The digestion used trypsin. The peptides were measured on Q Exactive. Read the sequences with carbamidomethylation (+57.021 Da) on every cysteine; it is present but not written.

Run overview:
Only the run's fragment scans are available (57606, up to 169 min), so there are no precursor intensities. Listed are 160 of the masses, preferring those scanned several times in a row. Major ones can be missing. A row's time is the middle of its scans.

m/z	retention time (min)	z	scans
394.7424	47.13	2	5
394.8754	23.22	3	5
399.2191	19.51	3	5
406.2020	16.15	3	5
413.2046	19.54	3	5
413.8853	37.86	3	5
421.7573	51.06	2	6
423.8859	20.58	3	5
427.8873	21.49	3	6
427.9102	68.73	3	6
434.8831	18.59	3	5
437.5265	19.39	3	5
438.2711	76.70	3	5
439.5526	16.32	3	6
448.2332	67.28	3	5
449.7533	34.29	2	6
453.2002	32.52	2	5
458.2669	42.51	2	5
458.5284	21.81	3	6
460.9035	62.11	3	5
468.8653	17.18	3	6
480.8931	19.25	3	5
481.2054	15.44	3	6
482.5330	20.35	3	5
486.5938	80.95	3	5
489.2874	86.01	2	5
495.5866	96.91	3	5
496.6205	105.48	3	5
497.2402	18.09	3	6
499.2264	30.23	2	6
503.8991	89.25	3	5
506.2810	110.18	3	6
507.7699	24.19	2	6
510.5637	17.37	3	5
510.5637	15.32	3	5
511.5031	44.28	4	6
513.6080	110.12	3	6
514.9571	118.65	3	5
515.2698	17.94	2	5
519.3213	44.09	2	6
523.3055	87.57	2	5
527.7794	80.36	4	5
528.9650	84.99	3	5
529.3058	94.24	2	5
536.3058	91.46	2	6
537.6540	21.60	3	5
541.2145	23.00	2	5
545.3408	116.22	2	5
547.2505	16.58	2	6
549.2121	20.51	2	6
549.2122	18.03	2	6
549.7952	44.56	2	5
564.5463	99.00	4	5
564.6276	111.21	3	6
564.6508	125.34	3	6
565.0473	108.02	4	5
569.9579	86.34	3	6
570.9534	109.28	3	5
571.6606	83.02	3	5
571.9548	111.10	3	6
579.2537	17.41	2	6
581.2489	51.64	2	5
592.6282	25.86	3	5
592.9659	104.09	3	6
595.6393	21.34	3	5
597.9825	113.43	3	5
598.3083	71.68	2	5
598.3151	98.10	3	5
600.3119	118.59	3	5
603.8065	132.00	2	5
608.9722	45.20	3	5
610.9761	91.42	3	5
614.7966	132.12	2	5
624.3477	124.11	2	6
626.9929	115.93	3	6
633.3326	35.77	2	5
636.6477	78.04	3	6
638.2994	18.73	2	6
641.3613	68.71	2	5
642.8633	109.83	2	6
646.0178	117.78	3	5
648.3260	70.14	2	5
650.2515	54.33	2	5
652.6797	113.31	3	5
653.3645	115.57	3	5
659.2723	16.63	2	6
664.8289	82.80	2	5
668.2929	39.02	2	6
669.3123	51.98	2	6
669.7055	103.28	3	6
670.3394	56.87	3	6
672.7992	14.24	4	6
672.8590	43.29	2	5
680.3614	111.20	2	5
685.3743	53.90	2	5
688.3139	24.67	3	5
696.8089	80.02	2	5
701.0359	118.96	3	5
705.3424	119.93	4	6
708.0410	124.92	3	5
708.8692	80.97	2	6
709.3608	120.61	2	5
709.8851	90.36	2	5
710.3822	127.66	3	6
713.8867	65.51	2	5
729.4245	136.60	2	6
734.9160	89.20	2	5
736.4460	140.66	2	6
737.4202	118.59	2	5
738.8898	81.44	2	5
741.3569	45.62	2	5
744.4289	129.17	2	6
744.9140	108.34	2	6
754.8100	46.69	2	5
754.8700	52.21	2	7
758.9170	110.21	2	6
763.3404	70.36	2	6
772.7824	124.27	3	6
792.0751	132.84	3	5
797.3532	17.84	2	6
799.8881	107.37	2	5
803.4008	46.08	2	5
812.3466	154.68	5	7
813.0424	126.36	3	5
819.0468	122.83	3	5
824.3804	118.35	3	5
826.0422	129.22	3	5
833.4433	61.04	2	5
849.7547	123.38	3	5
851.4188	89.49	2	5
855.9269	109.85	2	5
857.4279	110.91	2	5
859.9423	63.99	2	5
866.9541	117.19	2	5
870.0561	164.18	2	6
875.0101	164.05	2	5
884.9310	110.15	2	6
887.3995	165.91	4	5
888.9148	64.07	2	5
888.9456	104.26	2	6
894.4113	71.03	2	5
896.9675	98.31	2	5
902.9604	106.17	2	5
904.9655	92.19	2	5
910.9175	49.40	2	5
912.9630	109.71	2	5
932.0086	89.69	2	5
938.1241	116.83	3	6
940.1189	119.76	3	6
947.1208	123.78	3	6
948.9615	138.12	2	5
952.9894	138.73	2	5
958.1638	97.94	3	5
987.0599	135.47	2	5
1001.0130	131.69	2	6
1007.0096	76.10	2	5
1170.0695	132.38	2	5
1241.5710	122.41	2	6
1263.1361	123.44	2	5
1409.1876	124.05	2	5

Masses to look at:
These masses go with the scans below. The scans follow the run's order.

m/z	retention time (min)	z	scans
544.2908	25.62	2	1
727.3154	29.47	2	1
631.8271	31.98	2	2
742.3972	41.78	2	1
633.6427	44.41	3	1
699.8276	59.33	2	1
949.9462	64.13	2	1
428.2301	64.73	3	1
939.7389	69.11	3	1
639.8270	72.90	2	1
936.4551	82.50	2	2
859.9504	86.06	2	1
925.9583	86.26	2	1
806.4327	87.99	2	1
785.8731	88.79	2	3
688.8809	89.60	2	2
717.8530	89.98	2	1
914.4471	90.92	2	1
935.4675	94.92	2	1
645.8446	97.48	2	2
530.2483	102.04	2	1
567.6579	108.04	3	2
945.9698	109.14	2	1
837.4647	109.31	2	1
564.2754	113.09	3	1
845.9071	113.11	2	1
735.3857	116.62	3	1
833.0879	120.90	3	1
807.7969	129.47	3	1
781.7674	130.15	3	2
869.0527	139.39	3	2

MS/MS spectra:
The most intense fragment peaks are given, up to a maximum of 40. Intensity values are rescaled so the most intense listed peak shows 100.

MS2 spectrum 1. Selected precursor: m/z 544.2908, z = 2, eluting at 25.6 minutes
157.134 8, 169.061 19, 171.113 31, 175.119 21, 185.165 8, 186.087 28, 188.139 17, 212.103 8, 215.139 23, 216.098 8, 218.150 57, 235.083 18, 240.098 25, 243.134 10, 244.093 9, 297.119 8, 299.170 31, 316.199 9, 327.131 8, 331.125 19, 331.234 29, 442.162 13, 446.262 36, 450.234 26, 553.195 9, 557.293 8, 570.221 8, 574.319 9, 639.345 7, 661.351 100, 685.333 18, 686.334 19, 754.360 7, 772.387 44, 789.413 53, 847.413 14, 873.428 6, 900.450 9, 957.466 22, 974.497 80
Likeliest peptide: LGQQSQDLAK [99%]
What each peak is:
218.150 → y2
331.234 → y3
446.262 → y4
574.319 → y5
661.351 → y6
789.413 → y7
974.497 → y9
171.113 → b2
299.170 → b3
557.293 → y5-NH3
772.387 → y7-NH3
900.450 → y8-NH3
450.234 → y8-H2O(2+)
957.466 → y9-NH3
186.087 → internal GQ
216.098 → internal QS
244.093 → internal QD
331.125 → internal SQD

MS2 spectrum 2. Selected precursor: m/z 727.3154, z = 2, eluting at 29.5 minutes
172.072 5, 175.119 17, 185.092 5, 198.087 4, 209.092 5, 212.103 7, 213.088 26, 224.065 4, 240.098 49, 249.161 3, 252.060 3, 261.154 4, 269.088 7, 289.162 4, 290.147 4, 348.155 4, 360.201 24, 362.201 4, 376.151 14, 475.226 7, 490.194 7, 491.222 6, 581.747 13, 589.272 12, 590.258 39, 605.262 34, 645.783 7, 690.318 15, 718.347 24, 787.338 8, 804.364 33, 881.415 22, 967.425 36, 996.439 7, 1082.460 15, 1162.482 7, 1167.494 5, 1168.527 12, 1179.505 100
Likeliest peptide: NGNGNDYINNSDR isolated at M+1 [85%]
What each peak is:
175.119 → y1
290.147 → y2
491.222 → y4
605.262 → y5
718.347 → y6
881.415 → y7
996.439 → y8
1167.494 → y10
172.072 → b2
269.088 → b3-NH3

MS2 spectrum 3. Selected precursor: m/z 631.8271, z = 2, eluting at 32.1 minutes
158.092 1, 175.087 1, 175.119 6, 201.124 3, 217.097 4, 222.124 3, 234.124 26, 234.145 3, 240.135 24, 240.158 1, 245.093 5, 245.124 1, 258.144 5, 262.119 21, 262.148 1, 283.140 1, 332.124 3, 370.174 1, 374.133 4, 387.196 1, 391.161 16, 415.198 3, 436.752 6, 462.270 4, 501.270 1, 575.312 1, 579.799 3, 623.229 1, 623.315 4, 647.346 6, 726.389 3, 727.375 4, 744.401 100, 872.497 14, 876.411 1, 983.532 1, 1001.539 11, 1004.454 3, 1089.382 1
Likeliest peptide: NFEKPGQSISR [99%]
What each peak is:
175.119 → y1
262.148 → y2
462.270 → y4
647.346 → y6
744.401 → y7
872.497 → y8
436.752 → y8(2+)
1001.539 → y9
501.270 → y9(2+)
262.119 → b2
391.161 → b3
158.092 → y1-NH3
245.124 → y2-NH3
726.389 → y7-H2O
727.375 → y7-NH3
983.532 → y9-H2O
245.093 → b2-NH3
374.133 → b3-NH3
234.124 → a2
623.315 → prec-NH3(2+)
201.124 → internal SI
240.135 → internal EK-H2O
258.144 → internal EK
283.140 → internal PGQ
370.174 → internal PGQS

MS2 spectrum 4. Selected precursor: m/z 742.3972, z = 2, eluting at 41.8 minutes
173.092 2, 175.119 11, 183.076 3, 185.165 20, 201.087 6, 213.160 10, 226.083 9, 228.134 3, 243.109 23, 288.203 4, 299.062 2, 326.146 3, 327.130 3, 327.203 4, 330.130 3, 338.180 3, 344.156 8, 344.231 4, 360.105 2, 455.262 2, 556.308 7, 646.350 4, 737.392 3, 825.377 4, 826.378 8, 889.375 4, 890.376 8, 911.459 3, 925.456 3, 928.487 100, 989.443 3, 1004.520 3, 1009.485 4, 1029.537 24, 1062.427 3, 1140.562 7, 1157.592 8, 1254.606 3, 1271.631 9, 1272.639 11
Likeliest peptide: VINQTPANTQELR [99%]
What each peak is:
175.119 → y1
288.203 → y2
646.350 → y5
928.487 → y8
1029.537 → y9
1157.592 → y10
1271.631 → y11
213.160 → b2
327.203 → b3
455.262 → b4
556.308 → b5
911.459 → y8-NH3
1140.562 → y10-NH3
1254.606 → y11-NH3
185.165 → a2
228.134 → internal IN
243.109 → internal NQ
326.146 → internal NQT-H2O
344.156 → internal NQT
1272.639 → y11 iso1

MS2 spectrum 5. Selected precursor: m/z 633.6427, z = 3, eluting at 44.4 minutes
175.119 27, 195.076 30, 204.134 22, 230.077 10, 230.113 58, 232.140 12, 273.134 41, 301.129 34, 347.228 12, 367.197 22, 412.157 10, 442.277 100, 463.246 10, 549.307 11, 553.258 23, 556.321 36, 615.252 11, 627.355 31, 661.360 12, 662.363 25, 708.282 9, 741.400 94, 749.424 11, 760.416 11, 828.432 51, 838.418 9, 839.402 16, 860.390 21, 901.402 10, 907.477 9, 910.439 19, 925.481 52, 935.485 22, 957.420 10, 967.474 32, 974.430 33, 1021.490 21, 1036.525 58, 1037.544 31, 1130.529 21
Likeliest peptide: KQM(+15.99)NNIDNPSNANPLGR [99%]
What each peak is:
175.119 → y1
232.140 → y2
442.277 → y4
556.321 → y5
627.355 → y6
741.400 → y7
828.432 → y8
925.481 → y9
463.246 → y9(2+)
860.390 → b7
974.430 → b8
907.477 → y9-H2O
615.252 → b5-NH3
910.439 → b8-CH4SO
957.420 → b8-NH3
230.077 → internal DN

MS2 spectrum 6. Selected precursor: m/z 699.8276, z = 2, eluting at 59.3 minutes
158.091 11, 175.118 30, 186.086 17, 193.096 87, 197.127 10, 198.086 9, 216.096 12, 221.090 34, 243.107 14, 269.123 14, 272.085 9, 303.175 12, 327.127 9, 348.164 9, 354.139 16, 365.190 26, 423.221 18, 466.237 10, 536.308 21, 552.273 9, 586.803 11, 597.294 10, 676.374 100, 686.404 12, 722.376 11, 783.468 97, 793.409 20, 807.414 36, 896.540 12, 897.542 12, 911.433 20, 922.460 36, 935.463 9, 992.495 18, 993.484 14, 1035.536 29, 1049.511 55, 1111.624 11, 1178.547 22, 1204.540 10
Likeliest peptide: GYEGGQMPLYQR [98%]
What each peak is:
175.118 → y1
303.175 → y2
466.237 → y3
676.374 → y5
807.414 → y6
935.463 → y7
992.495 → y8
1049.511 → y9
1178.547 → y10
221.090 → b2
158.091 → y1-NH3
193.096 → a2
186.086 → internal GQ
243.107 → internal GGQ

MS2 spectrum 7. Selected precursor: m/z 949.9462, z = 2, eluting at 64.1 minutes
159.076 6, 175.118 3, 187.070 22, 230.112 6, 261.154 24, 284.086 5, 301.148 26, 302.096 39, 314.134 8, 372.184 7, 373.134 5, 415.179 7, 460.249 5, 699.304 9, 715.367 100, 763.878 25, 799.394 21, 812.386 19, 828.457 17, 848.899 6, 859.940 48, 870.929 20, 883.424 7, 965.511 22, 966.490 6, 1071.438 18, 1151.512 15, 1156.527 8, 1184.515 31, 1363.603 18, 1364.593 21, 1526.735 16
Likeliest peptide: GEDAPTDTFHIPSAAQNK [90%]
What each peak is:
261.154 → y2
460.249 → y4
715.367 → y7
828.457 → y8
965.511 → y9
1526.735 → y14
763.878 → y14(2+)
799.394 → y15(2+)
187.070 → b2
302.096 → b3
373.134 → b4
1071.438 → b10
1184.515 → b11
372.184 → y3-NH3
284.086 → b3-H2O
159.076 → a2
1156.527 → a11
230.112 → internal SAA
314.134 → internal PTD
415.179 → internal PTDT
699.304 → internal PTDTFH

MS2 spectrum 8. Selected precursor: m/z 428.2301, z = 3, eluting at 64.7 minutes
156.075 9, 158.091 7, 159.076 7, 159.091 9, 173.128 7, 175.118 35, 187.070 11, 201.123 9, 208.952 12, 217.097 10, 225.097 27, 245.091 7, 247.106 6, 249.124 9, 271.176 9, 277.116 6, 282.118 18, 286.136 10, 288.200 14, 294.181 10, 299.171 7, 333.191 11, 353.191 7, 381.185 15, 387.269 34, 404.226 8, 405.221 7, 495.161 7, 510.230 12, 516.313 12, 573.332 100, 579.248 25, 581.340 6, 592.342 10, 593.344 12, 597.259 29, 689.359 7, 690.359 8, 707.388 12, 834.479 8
Likeliest peptide: SHGVESIGEVLR [99%]
What each peak is:
175.118 → y1
288.200 → y2
387.269 → y3
516.313 → y4
573.332 → y5
225.097 → b2
282.118 → b3
381.185 → b4
510.230 → b5
597.259 → b6
158.091 → y1-NH3
271.176 → y2-NH3
579.248 → b6-H2O
353.191 → a4
159.076 → internal GE-CO
173.128 → internal SI-CO
187.070 → internal GE
201.123 → internal SI
286.136 → internal GVE

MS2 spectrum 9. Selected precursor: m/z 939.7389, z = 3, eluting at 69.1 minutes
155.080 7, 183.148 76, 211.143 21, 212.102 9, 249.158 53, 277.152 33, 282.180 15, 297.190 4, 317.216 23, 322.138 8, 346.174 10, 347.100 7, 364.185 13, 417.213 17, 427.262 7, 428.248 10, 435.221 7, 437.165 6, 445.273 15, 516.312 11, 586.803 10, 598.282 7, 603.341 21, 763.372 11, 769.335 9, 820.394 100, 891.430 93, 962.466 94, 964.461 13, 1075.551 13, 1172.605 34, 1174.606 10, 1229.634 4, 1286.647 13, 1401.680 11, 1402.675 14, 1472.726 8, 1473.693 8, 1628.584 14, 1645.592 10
Likeliest peptide: YISAYDDDQNCADGGPIAAGCSAQGLK [99%]
What each peak is:
317.216 → y3
445.273 → y4
516.312 → y5
603.341 → y6
763.372 → y7
820.394 → y8
891.430 → y9
962.466 → y10
1075.551 → y11
1172.605 → y12
586.803 → y12(2+)
1229.634 → y13
1286.647 → y14
1401.680 → y15
277.152 → b2
364.185 → b3
435.221 → b4
598.282 → b5
1645.592 → b15
427.262 → y4-H2O
428.248 → y4-NH3
346.174 → b3-H2O
417.213 → b4-H2O
1628.584 → b15-NH3
249.158 → a2
155.080 → internal GP
183.148 → internal PI-CO
211.143 → internal PI
212.102 → internal GGP
282.180 → internal PIA
322.138 → internal SAY
347.100 → internal CAD
437.165 → internal SAYD
1402.675 → y15 iso1

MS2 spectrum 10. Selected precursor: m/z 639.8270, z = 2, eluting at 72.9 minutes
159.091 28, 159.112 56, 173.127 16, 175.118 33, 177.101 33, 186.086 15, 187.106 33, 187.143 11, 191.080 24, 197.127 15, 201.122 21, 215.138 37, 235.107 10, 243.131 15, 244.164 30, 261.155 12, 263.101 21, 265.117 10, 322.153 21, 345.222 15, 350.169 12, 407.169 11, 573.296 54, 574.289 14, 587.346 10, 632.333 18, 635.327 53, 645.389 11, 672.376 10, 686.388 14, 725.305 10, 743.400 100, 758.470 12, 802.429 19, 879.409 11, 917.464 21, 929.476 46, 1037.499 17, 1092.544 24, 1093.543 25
Likeliest peptide: SVYWGIGGTNPK [95%]
What each peak is:
244.164 → y2
573.296 → y6
743.400 → y8
929.476 → y9
1092.544 → y10
187.106 → b2
350.169 → b3
159.112 → a2
407.169 → internal YWG
159.091 → W immonium
1093.543 → y10 iso1

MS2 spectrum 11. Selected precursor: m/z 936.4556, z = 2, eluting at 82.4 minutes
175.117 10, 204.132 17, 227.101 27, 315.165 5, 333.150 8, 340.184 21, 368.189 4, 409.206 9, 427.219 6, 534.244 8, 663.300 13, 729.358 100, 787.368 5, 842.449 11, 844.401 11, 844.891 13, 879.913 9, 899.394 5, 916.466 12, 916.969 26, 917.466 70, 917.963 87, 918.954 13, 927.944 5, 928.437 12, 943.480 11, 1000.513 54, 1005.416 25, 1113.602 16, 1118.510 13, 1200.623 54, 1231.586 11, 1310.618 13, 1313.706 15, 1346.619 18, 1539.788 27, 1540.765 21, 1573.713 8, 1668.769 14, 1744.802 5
Likeliest peptide: LANGGIDLITQGYSNEGK and a sodium ion in place of a proton (+21.982 Da), position not fixed by the fragments [40%]
What each peak is:
204.132 → y2
1005.416 → y9
1118.510 → y10
1231.586 → y11
1346.619 → y12
1573.713 → y15
787.368 → y15(2+)
844.401 → y16(2+)
879.913 → y17(2+)
1668.769 → b16
927.944 → prec-NH3(2+)

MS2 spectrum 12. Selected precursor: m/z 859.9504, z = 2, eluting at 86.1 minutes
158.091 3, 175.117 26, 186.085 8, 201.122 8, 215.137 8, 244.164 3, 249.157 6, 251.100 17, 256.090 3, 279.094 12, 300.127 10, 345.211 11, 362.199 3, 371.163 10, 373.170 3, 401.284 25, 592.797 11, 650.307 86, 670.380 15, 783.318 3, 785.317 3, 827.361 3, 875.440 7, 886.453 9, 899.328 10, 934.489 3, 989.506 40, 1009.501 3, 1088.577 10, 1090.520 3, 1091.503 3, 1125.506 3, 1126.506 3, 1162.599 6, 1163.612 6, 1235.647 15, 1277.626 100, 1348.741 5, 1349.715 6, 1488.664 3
Likeliest peptide: ANNAIFVPLAQNQYR [98%]
What each peak is:
175.117 → y1
989.506 → y8
1088.577 → y9
1235.647 → y10
186.085 → b2
300.127 → b3
371.163 → b4
158.091 → a2

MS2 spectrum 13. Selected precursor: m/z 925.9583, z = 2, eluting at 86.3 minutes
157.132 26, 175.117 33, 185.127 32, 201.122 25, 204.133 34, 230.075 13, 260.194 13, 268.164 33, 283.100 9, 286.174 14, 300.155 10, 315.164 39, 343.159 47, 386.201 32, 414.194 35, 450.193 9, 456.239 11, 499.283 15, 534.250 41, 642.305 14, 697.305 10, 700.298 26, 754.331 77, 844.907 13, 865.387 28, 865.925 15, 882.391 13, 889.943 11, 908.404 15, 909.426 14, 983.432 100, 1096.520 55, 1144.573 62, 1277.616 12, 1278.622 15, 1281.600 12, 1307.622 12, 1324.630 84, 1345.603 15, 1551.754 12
Likeliest peptide: LAN(+0.98)GGIDLITQGYSNEGK [99%]
What each peak is:
204.133 → y2
534.250 → y5
697.305 → y6
754.331 → y7
882.391 → y8
983.432 → y9
1096.520 → y10
1324.630 → y12
1551.754 → y15
185.127 → b2
300.155 → b3
414.194 → b5
642.305 → b7
315.164 → y3-H2O
157.132 → a2
386.201 → a5
230.075 → internal N(+0.98)GG
343.159 → internal N(+0.98)GGI
450.193 → internal TQGY

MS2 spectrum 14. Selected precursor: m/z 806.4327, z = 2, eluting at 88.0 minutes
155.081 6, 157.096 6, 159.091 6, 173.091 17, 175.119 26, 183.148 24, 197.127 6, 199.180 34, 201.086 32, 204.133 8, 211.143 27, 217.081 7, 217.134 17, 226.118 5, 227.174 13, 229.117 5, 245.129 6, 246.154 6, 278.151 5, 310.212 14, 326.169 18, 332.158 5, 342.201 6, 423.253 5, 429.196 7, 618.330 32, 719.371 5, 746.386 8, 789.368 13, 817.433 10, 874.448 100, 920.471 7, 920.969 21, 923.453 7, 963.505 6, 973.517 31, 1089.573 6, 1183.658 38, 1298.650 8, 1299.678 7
Likeliest peptide: AEIDPLVGAQPFQAR [90%]
What each peak is:
175.119 → y1
246.154 → y2
618.330 → y5
746.386 → y6
817.433 → y7
874.448 → y8
973.517 → y9
1183.658 → y11
201.086 → b2
429.196 → b4
173.091 → a2
157.096 → internal VG
183.148 → internal PL-CO
211.143 → internal PL
217.134 → internal PF-CO
226.118 → internal QP
229.117 → internal ID
245.129 → internal PF
310.212 → internal PLV
326.169 → internal IDP

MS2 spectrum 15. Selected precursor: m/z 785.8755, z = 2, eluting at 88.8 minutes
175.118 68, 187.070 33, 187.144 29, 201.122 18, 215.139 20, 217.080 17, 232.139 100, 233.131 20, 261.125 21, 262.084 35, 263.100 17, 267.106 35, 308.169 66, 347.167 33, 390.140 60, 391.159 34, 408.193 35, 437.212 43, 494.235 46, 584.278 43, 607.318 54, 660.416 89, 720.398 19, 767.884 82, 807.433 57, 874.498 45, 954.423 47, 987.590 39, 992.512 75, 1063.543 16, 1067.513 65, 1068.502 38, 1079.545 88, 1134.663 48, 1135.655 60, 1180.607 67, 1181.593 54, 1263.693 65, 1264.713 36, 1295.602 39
Likeliest peptide: AGFDTSGQSILFDGR [99%]
What each peak is:
175.118 → y1
232.139 → y2
347.167 → y3
494.235 → y4
607.318 → y5
720.398 → y6
807.433 → y7
992.512 → y9
1079.545 → y10
391.159 → b4

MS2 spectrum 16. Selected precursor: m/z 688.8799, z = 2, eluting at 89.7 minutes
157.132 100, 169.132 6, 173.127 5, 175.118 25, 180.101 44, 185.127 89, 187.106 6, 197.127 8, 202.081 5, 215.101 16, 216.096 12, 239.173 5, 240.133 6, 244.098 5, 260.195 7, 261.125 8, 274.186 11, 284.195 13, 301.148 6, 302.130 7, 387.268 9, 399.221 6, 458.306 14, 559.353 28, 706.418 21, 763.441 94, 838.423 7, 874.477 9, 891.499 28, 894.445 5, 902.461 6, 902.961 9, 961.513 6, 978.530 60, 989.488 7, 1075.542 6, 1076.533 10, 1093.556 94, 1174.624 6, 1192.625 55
Likeliest peptide: AIVDSQGFTALVR [99%]
What each peak is:
175.118 → y1
274.186 → y2
387.268 → y3
458.306 → y4
559.353 → y5
706.418 → y6
763.441 → y7
891.499 → y8
978.530 → y9
1093.556 → y10
1192.625 → y11
185.127 → b2
284.195 → b3
399.221 → b4
874.477 → y8-NH3
1075.542 → y10-H2O
1076.533 → y10-NH3
1174.624 → y11-H2O
157.132 → a2
187.106 → internal VD-CO
215.101 → internal VD
216.096 → internal SQ

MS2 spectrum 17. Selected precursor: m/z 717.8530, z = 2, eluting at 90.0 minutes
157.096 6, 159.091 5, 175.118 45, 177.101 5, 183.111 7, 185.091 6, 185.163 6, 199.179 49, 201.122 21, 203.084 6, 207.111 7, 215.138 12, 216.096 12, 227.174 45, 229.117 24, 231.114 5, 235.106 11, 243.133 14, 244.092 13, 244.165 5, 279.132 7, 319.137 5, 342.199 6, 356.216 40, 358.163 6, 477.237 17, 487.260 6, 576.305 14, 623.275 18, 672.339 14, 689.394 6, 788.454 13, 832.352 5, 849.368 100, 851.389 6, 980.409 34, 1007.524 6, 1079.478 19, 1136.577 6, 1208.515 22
Likeliest peptide: LLEVMPEGFEDR [99%]
What each peak is:
175.118 → y1
623.275 → y5
849.368 → y7
980.409 → y8
1079.478 → y9
1208.515 → y10
227.174 → b2
356.216 → b3
199.179 → a2
201.122 → internal EV-CO
215.138 → internal LE-CO
229.117 → internal EV
231.114 → internal VM
243.133 → internal LE
342.199 → internal LEV

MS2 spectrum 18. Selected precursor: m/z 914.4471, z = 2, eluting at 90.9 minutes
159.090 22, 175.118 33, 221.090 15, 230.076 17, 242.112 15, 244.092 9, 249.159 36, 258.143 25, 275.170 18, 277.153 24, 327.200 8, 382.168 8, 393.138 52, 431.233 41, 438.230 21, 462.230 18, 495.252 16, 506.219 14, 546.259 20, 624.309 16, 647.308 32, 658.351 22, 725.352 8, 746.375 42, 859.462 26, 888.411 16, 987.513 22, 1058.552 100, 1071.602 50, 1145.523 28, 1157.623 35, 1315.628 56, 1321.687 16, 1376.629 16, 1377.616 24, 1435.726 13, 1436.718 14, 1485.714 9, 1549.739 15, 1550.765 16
Likeliest peptide: TGPSGLGIEQYTWYQK [99%]
What each peak is:
275.170 → y2
438.230 → y3
624.309 → y4
725.352 → y5
888.411 → y6
1145.523 → y8
1315.628 → y10
1485.714 → y12
258.143 → y2-NH3
382.168 → b5-H2O
495.252 → b6-H2O
242.112 → internal GPS
159.090 → W immonium

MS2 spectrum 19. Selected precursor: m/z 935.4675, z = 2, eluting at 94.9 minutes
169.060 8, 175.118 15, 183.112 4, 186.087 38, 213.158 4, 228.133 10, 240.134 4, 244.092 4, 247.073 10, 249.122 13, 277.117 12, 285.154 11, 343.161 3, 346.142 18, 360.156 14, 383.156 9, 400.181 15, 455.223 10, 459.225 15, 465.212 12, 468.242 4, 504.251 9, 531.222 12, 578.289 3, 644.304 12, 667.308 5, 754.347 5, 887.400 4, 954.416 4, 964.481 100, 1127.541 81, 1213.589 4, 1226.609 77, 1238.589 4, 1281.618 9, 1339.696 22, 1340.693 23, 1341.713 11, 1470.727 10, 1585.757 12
Likeliest peptide: GQVDMIVYPLSYSGGQR [90%]
What each peak is:
175.118 → y1
504.251 → y5
667.308 → y6
754.347 → y7
964.481 → y9
1127.541 → y10
1226.609 → y11
1339.696 → y12
1470.727 → y13
1585.757 → y14
186.087 → b2
285.154 → b3
400.181 → b4
531.222 → b5
644.304 → b6
169.060 → b2-NH3
383.156 → b4-NH3
213.158 → internal IV
228.133 → internal QV
247.073 → internal DM
343.161 → internal QVD
346.142 → internal VDM
360.156 → internal DMI
459.225 → internal VDMI
1340.693 → y12 iso1

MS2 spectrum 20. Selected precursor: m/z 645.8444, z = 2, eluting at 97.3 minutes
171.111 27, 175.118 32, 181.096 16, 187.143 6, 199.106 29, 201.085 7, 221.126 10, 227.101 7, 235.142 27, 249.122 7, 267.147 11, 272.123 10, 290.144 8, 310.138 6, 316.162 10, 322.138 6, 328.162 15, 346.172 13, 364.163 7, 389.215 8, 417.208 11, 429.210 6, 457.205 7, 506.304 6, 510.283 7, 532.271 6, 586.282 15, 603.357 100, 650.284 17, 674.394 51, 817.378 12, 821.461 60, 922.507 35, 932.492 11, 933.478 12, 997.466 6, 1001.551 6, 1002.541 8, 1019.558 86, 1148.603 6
Likeliest peptide: AAEPTFAPFALR [99%]
What each peak is:
175.118 → y1
506.304 → y4
603.357 → y5
674.394 → y6
821.461 → y7
922.507 → y8
1019.558 → y9
510.283 → y9(2+)
1148.603 → y10
272.123 → b3
1001.551 → y9-H2O
1002.541 → y9-NH3
171.111 → internal PT-CO
181.096 → internal PT-H2O
199.106 → internal PT
201.085 → internal AE
221.126 → internal TF-CO
227.101 → internal EP
249.122 → internal TF
316.162 → internal FAP
328.162 → internal PTF-H2O
346.172 → internal PTF
417.208 → internal PTFA

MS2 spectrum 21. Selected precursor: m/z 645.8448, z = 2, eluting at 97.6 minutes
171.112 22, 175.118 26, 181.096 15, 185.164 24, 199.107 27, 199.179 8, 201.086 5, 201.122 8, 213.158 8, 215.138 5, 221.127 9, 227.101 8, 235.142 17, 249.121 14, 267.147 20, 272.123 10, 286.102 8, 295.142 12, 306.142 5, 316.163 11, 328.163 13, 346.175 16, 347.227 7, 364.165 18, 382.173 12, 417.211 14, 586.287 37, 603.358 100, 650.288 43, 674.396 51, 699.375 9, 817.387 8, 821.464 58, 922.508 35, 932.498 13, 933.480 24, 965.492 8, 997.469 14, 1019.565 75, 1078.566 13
The same precursor as scan 20 and at about the same time. The peaks in common include scan 20's b3, y1, y5, y6, y7, y8 and y9.
Likeliest peptide: AAEPTFAPFALR [99%]
What each peak is:
175.118 → y1
603.358 → y5
674.396 → y6
821.464 → y7
922.508 → y8
1019.565 → y9
272.123 → b3
171.112 → internal PT-CO
181.096 → internal PT-H2O
199.107 → internal PT
201.086 → internal AE
221.127 → internal TF-CO
227.101 → internal EP
249.121 → internal TF
316.163 → internal FAP
328.163 → internal PTF-H2O
346.175 → internal PTF
417.211 → internal PTFA

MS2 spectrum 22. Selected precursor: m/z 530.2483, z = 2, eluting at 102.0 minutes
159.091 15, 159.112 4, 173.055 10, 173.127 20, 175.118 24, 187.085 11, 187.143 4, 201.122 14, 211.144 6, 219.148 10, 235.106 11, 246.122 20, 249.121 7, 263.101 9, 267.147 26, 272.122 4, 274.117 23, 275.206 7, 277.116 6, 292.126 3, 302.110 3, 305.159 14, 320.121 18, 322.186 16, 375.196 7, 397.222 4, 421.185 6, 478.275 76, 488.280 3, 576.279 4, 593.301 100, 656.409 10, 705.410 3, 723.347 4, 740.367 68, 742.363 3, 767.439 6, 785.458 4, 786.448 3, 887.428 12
Likeliest peptide: GDFFDGVFR [99%]
What each peak is:
175.118 → y1
322.186 → y2
478.275 → y4
593.301 → y5
740.367 → y6
887.428 → y7
173.055 → b2
320.121 → b3
305.159 → y2-NH3
576.279 → y5-NH3
723.347 → y6-NH3
302.110 → b3-H2O
292.126 → a3
235.106 → internal DF-CO
263.101 → internal DF
272.122 → internal DGV

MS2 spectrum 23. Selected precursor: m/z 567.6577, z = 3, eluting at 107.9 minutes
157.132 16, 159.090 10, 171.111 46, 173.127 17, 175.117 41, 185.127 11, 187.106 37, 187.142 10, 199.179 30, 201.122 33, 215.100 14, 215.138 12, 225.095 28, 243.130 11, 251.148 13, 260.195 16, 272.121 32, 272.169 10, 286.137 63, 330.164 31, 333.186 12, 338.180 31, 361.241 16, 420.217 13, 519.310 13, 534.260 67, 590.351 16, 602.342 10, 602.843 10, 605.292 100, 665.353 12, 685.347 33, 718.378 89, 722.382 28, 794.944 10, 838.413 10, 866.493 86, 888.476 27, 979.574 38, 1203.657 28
Likeliest peptide: LGDVLSHLYLASATLK [99%]
What each peak is:
260.195 → y2
361.241 → y3
519.310 → y5
590.351 → y6
866.493 → y8
979.574 → y9
1203.657 → y11
602.342 → y11(2+)
171.111 → b2
286.137 → b3
722.382 → b7
272.121 → internal GDV
338.180 → internal LSH
602.843 → y11(2+) iso1

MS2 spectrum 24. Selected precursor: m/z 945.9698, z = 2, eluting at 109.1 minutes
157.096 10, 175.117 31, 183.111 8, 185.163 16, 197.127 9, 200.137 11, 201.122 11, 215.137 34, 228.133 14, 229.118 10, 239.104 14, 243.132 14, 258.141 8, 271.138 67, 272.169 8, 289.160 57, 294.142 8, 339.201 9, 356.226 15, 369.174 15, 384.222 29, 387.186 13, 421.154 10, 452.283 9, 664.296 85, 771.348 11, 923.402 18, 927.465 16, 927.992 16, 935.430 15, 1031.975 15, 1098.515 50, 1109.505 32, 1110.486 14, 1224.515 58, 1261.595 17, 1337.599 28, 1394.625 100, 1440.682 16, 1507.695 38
Likeliest peptide: GVNLLGIDSVMQPYDNR [99%]
What each peak is:
175.117 → y1
289.160 → y2
664.296 → y5
923.402 → y7
1109.505 → y9
1224.515 → y10
1337.599 → y11
1394.625 → y12
1507.695 → y13
157.096 → b2
271.138 → b3
384.222 → b4
356.226 → a4
200.137 → internal NL-CO
201.122 → internal ID-CO
228.133 → internal NL
229.118 → internal ID

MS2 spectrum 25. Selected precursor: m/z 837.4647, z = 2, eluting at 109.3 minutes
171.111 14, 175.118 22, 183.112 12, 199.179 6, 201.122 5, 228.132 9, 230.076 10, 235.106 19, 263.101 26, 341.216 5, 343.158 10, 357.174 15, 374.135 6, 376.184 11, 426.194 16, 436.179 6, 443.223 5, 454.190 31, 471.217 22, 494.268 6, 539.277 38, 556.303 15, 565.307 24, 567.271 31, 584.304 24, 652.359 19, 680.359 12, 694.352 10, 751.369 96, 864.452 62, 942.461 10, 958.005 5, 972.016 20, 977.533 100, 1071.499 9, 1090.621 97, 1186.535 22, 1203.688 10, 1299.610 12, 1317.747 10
Likeliest peptide: LGADNLILLGEAGYVR [99%]
What each peak is:
175.118 → y1
494.268 → y4
565.307 → y5
694.352 → y6
751.369 → y7
864.452 → y8
977.533 → y9
1090.621 → y10
1317.747 → y12
171.111 → b2
357.174 → b4
471.217 → b5
584.304 → b6
454.190 → b5-NH3
567.271 → b6-NH3
680.359 → b7-NH3
443.223 → a5
556.303 → a6
228.132 → internal NL
230.076 → internal DN
341.216 → internal NLI
343.158 → internal DNL

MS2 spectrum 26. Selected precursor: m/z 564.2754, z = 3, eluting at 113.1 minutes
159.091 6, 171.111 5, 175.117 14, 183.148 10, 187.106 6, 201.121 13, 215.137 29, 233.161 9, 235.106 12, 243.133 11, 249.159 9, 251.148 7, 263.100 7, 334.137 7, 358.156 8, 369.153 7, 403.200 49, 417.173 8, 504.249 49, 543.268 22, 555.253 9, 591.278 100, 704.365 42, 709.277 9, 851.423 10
Likeliest peptide: IEDFATYFLSTGGNR [99%]
What each peak is:
175.117 → y1
403.200 → y4
504.249 → y5
591.278 → y6
704.365 → y7
851.423 → y8
243.133 → b2
358.156 → b3
215.137 → a2
201.121 → internal LS
235.106 → internal DF-CO
263.100 → internal DF
334.137 → internal DFA

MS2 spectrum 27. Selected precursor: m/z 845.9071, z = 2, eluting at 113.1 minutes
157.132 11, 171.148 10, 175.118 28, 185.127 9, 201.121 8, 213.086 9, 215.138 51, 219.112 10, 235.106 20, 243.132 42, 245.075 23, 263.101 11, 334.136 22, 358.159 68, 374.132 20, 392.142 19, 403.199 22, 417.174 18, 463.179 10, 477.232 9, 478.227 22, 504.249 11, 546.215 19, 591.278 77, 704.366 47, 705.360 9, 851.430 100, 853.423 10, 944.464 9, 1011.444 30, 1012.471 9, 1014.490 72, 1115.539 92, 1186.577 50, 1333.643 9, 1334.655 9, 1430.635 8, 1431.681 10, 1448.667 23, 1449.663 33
The same neutral mass as scan 26, at another charge and at about the same time. Shared peaks include scan 26's b2, b3, y1, y4, y5, y6, y7 and y8.
Likeliest peptide: IEDFATYFLSTGGNR [99%]
What each peak is:
175.118 → y1
403.199 → y4
504.249 → y5
591.278 → y6
704.366 → y7
851.430 → y8
1014.490 → y9
1115.539 → y10
1186.577 → y11
1333.643 → y12
1448.667 → y13
243.132 → b2
358.159 → b3
215.138 → a2
201.121 → internal LS
219.112 → internal FA
235.106 → internal DF-CO
245.075 → internal ED
263.101 → internal DF
334.136 → internal DFA
374.132 → internal EDF-H2O
392.142 → internal EDF
463.179 → internal EDFA
1334.655 → y12 iso1
1449.663 → y13 iso1

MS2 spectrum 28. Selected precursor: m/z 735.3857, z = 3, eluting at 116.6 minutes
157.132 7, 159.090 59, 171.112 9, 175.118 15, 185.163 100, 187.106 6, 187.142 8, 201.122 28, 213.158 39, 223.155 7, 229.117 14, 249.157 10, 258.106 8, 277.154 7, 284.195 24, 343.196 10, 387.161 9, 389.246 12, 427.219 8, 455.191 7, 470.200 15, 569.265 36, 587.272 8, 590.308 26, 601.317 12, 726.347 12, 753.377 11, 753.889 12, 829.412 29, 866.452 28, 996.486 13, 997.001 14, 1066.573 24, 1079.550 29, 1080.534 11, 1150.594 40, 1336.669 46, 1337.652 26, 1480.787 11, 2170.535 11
Likeliest peptide: VIAADIDAVWAHLNNPDTLR [90%]
What each peak is:
175.118 → y1
389.246 → y3
829.412 → y7
1079.550 → y9
1150.594 → y10
1336.669 → y11
753.889 → y13(2+)
996.486 → y18(2+)
213.158 → b2
284.195 → b3
185.163 → a2
171.112 → internal AV
201.122 → internal DI-CO
229.117 → internal DI
258.106 → internal AAD
427.219 → internal PDTL
159.090 → W immonium

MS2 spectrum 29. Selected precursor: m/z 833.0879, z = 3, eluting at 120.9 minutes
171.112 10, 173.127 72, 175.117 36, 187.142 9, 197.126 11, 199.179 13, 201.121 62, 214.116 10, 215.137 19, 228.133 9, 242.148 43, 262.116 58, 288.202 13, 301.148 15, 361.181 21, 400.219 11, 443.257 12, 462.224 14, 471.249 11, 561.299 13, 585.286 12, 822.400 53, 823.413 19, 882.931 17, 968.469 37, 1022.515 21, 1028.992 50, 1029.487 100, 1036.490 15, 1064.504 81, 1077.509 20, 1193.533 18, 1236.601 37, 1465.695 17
Likeliest peptide: AGLQAGDIISEINGNSLSGFNELR with a sodium ion in place of a proton (+21.982 Da); the site is not settled [40%]
What each peak is:
175.117 → y1
288.202 → y2
822.400 → y7
1022.515 → y9
1028.992 → y19(2+)
1064.504 → y20(2+)
242.148 → b3
1077.509 → b11
400.219 → y3-NH3
1029.487 → y19(2+) iso1

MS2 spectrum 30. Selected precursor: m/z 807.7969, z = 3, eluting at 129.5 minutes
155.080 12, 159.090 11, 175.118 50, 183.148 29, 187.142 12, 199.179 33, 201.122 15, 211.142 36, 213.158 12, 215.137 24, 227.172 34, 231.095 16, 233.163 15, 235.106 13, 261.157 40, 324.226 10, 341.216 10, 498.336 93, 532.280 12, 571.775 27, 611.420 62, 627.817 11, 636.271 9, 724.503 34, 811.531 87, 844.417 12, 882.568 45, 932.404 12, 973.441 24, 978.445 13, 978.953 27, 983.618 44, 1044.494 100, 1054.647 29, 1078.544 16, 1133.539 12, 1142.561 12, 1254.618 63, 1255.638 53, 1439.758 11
Likeliest peptide: IIYTHTDEAPLLATASLLPIIR [99%]
What each peak is:
175.118 → y1
498.336 → y4
611.420 → y5
724.503 → y6
811.531 → y7
882.568 → y8
983.618 → y9
1054.647 → y10
227.172 → b2
844.417 → b7
973.441 → b8
1044.494 → b9
1254.618 → b11
627.817 → b11(2+)
199.179 → a2
183.148 → internal PL-CO
201.122 → internal SL
211.142 → internal PL
324.226 → internal PLL

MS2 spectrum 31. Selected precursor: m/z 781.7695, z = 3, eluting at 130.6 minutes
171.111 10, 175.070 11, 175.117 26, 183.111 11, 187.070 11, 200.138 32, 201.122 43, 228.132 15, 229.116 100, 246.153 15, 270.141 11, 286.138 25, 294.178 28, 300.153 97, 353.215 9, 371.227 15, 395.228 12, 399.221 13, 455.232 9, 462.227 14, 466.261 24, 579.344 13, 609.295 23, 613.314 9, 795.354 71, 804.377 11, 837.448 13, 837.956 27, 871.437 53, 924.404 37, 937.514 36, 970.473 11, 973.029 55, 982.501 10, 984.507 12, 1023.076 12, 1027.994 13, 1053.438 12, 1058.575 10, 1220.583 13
Likeliest peptide: LDAVASLPTRDEALAQLLATFK [90%]
What each peak is:
294.178 → y2
395.228 → y3
466.261 → y4
579.344 → y5
837.448 → y15(2+)
937.514 → y17(2+)
973.029 → y18(2+)
229.116 → b2
300.153 → b3
399.221 → b4
201.122 → a2
371.227 → a4
171.111 → internal AV
187.070 → internal DA
286.138 → internal DAV
Probably co-isolated: AFVHWYVGEGM(+15.99)EEGEFSEAR [z=3] - y1 175.117, y2 246.153, b4 455.232, y4 462.227, y5 609.295, y7 795.354, b6 804.377, y9 1053.438

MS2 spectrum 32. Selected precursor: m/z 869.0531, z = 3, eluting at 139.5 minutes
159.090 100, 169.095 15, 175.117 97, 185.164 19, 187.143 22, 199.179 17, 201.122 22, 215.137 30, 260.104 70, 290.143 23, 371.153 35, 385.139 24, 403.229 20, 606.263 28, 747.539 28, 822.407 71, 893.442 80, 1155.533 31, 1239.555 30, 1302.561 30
Likeliest peptide: MQTSWPASDIWM(+15.99)DFAQQYIDR [90%]
What each peak is:
175.117 → y1
290.143 → y2
403.229 → y3
822.407 → y6
893.442 → y7
1155.533 → y9
1302.561 → y10
260.104 → b2
169.095 → internal PA
371.153 → internal PASD
159.090 → W immonium

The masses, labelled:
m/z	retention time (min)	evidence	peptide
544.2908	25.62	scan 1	LGQQSQDLAK
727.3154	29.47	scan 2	NGNGNDYINNSDR isolated at M+1
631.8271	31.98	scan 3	NFEKPGQSISR
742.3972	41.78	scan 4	VINQTPANTQELR
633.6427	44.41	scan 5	KQM(+15.99)NNIDNPSNANPLGR
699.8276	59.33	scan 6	GYEGGQMPLYQR
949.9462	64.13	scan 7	GEDAPTDTFHIPSAAQNK
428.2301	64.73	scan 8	SHGVESIGEVLR
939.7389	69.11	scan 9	YISAYDDDQNCADGGPIAAGCSAQGLK
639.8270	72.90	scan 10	SVYWGIGGTNPK
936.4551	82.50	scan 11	LANGGIDLITQGYSNEGK plus a sodium ion in place of a proton (+21.982 Da), site not determined (only a guess)
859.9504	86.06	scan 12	ANNAIFVPLAQNQYR
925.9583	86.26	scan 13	LAN(+0.98)GGIDLITQGYSNEGK
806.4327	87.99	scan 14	AEIDPLVGAQPFQAR
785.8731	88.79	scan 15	AGFDTSGQSILFDGR
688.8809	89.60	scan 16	AIVDSQGFTALVR
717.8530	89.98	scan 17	LLEVMPEGFEDR
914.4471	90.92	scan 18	TGPSGLGIEQYTWYQK
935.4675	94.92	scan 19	GQVDMIVYPLSYSGGQR
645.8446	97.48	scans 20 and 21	AAEPTFAPFALR
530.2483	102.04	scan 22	GDFFDGVFR
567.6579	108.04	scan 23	LGDVLSHLYLASATLK
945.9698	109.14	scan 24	GVNLLGIDSVMQPYDNR
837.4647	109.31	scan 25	LGADNLILLGEAGYVR
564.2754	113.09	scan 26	IEDFATYFLSTGGNR
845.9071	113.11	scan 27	IEDFATYFLSTGGNR
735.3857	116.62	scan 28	VIAADIDAVWAHLNNPDTLR
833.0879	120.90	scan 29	AGLQAGDIISEINGNSLSGFNELR + a sodium ion in place of a proton (+21.982 Da) (site open) (only a guess)
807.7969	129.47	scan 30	IIYTHTDEAPLLATASLLPIIR
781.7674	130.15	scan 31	LDAVASLPTRDEALAQLLATFK
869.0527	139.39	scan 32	MQTSWPASDIWM(+15.99)DFAQQYIDR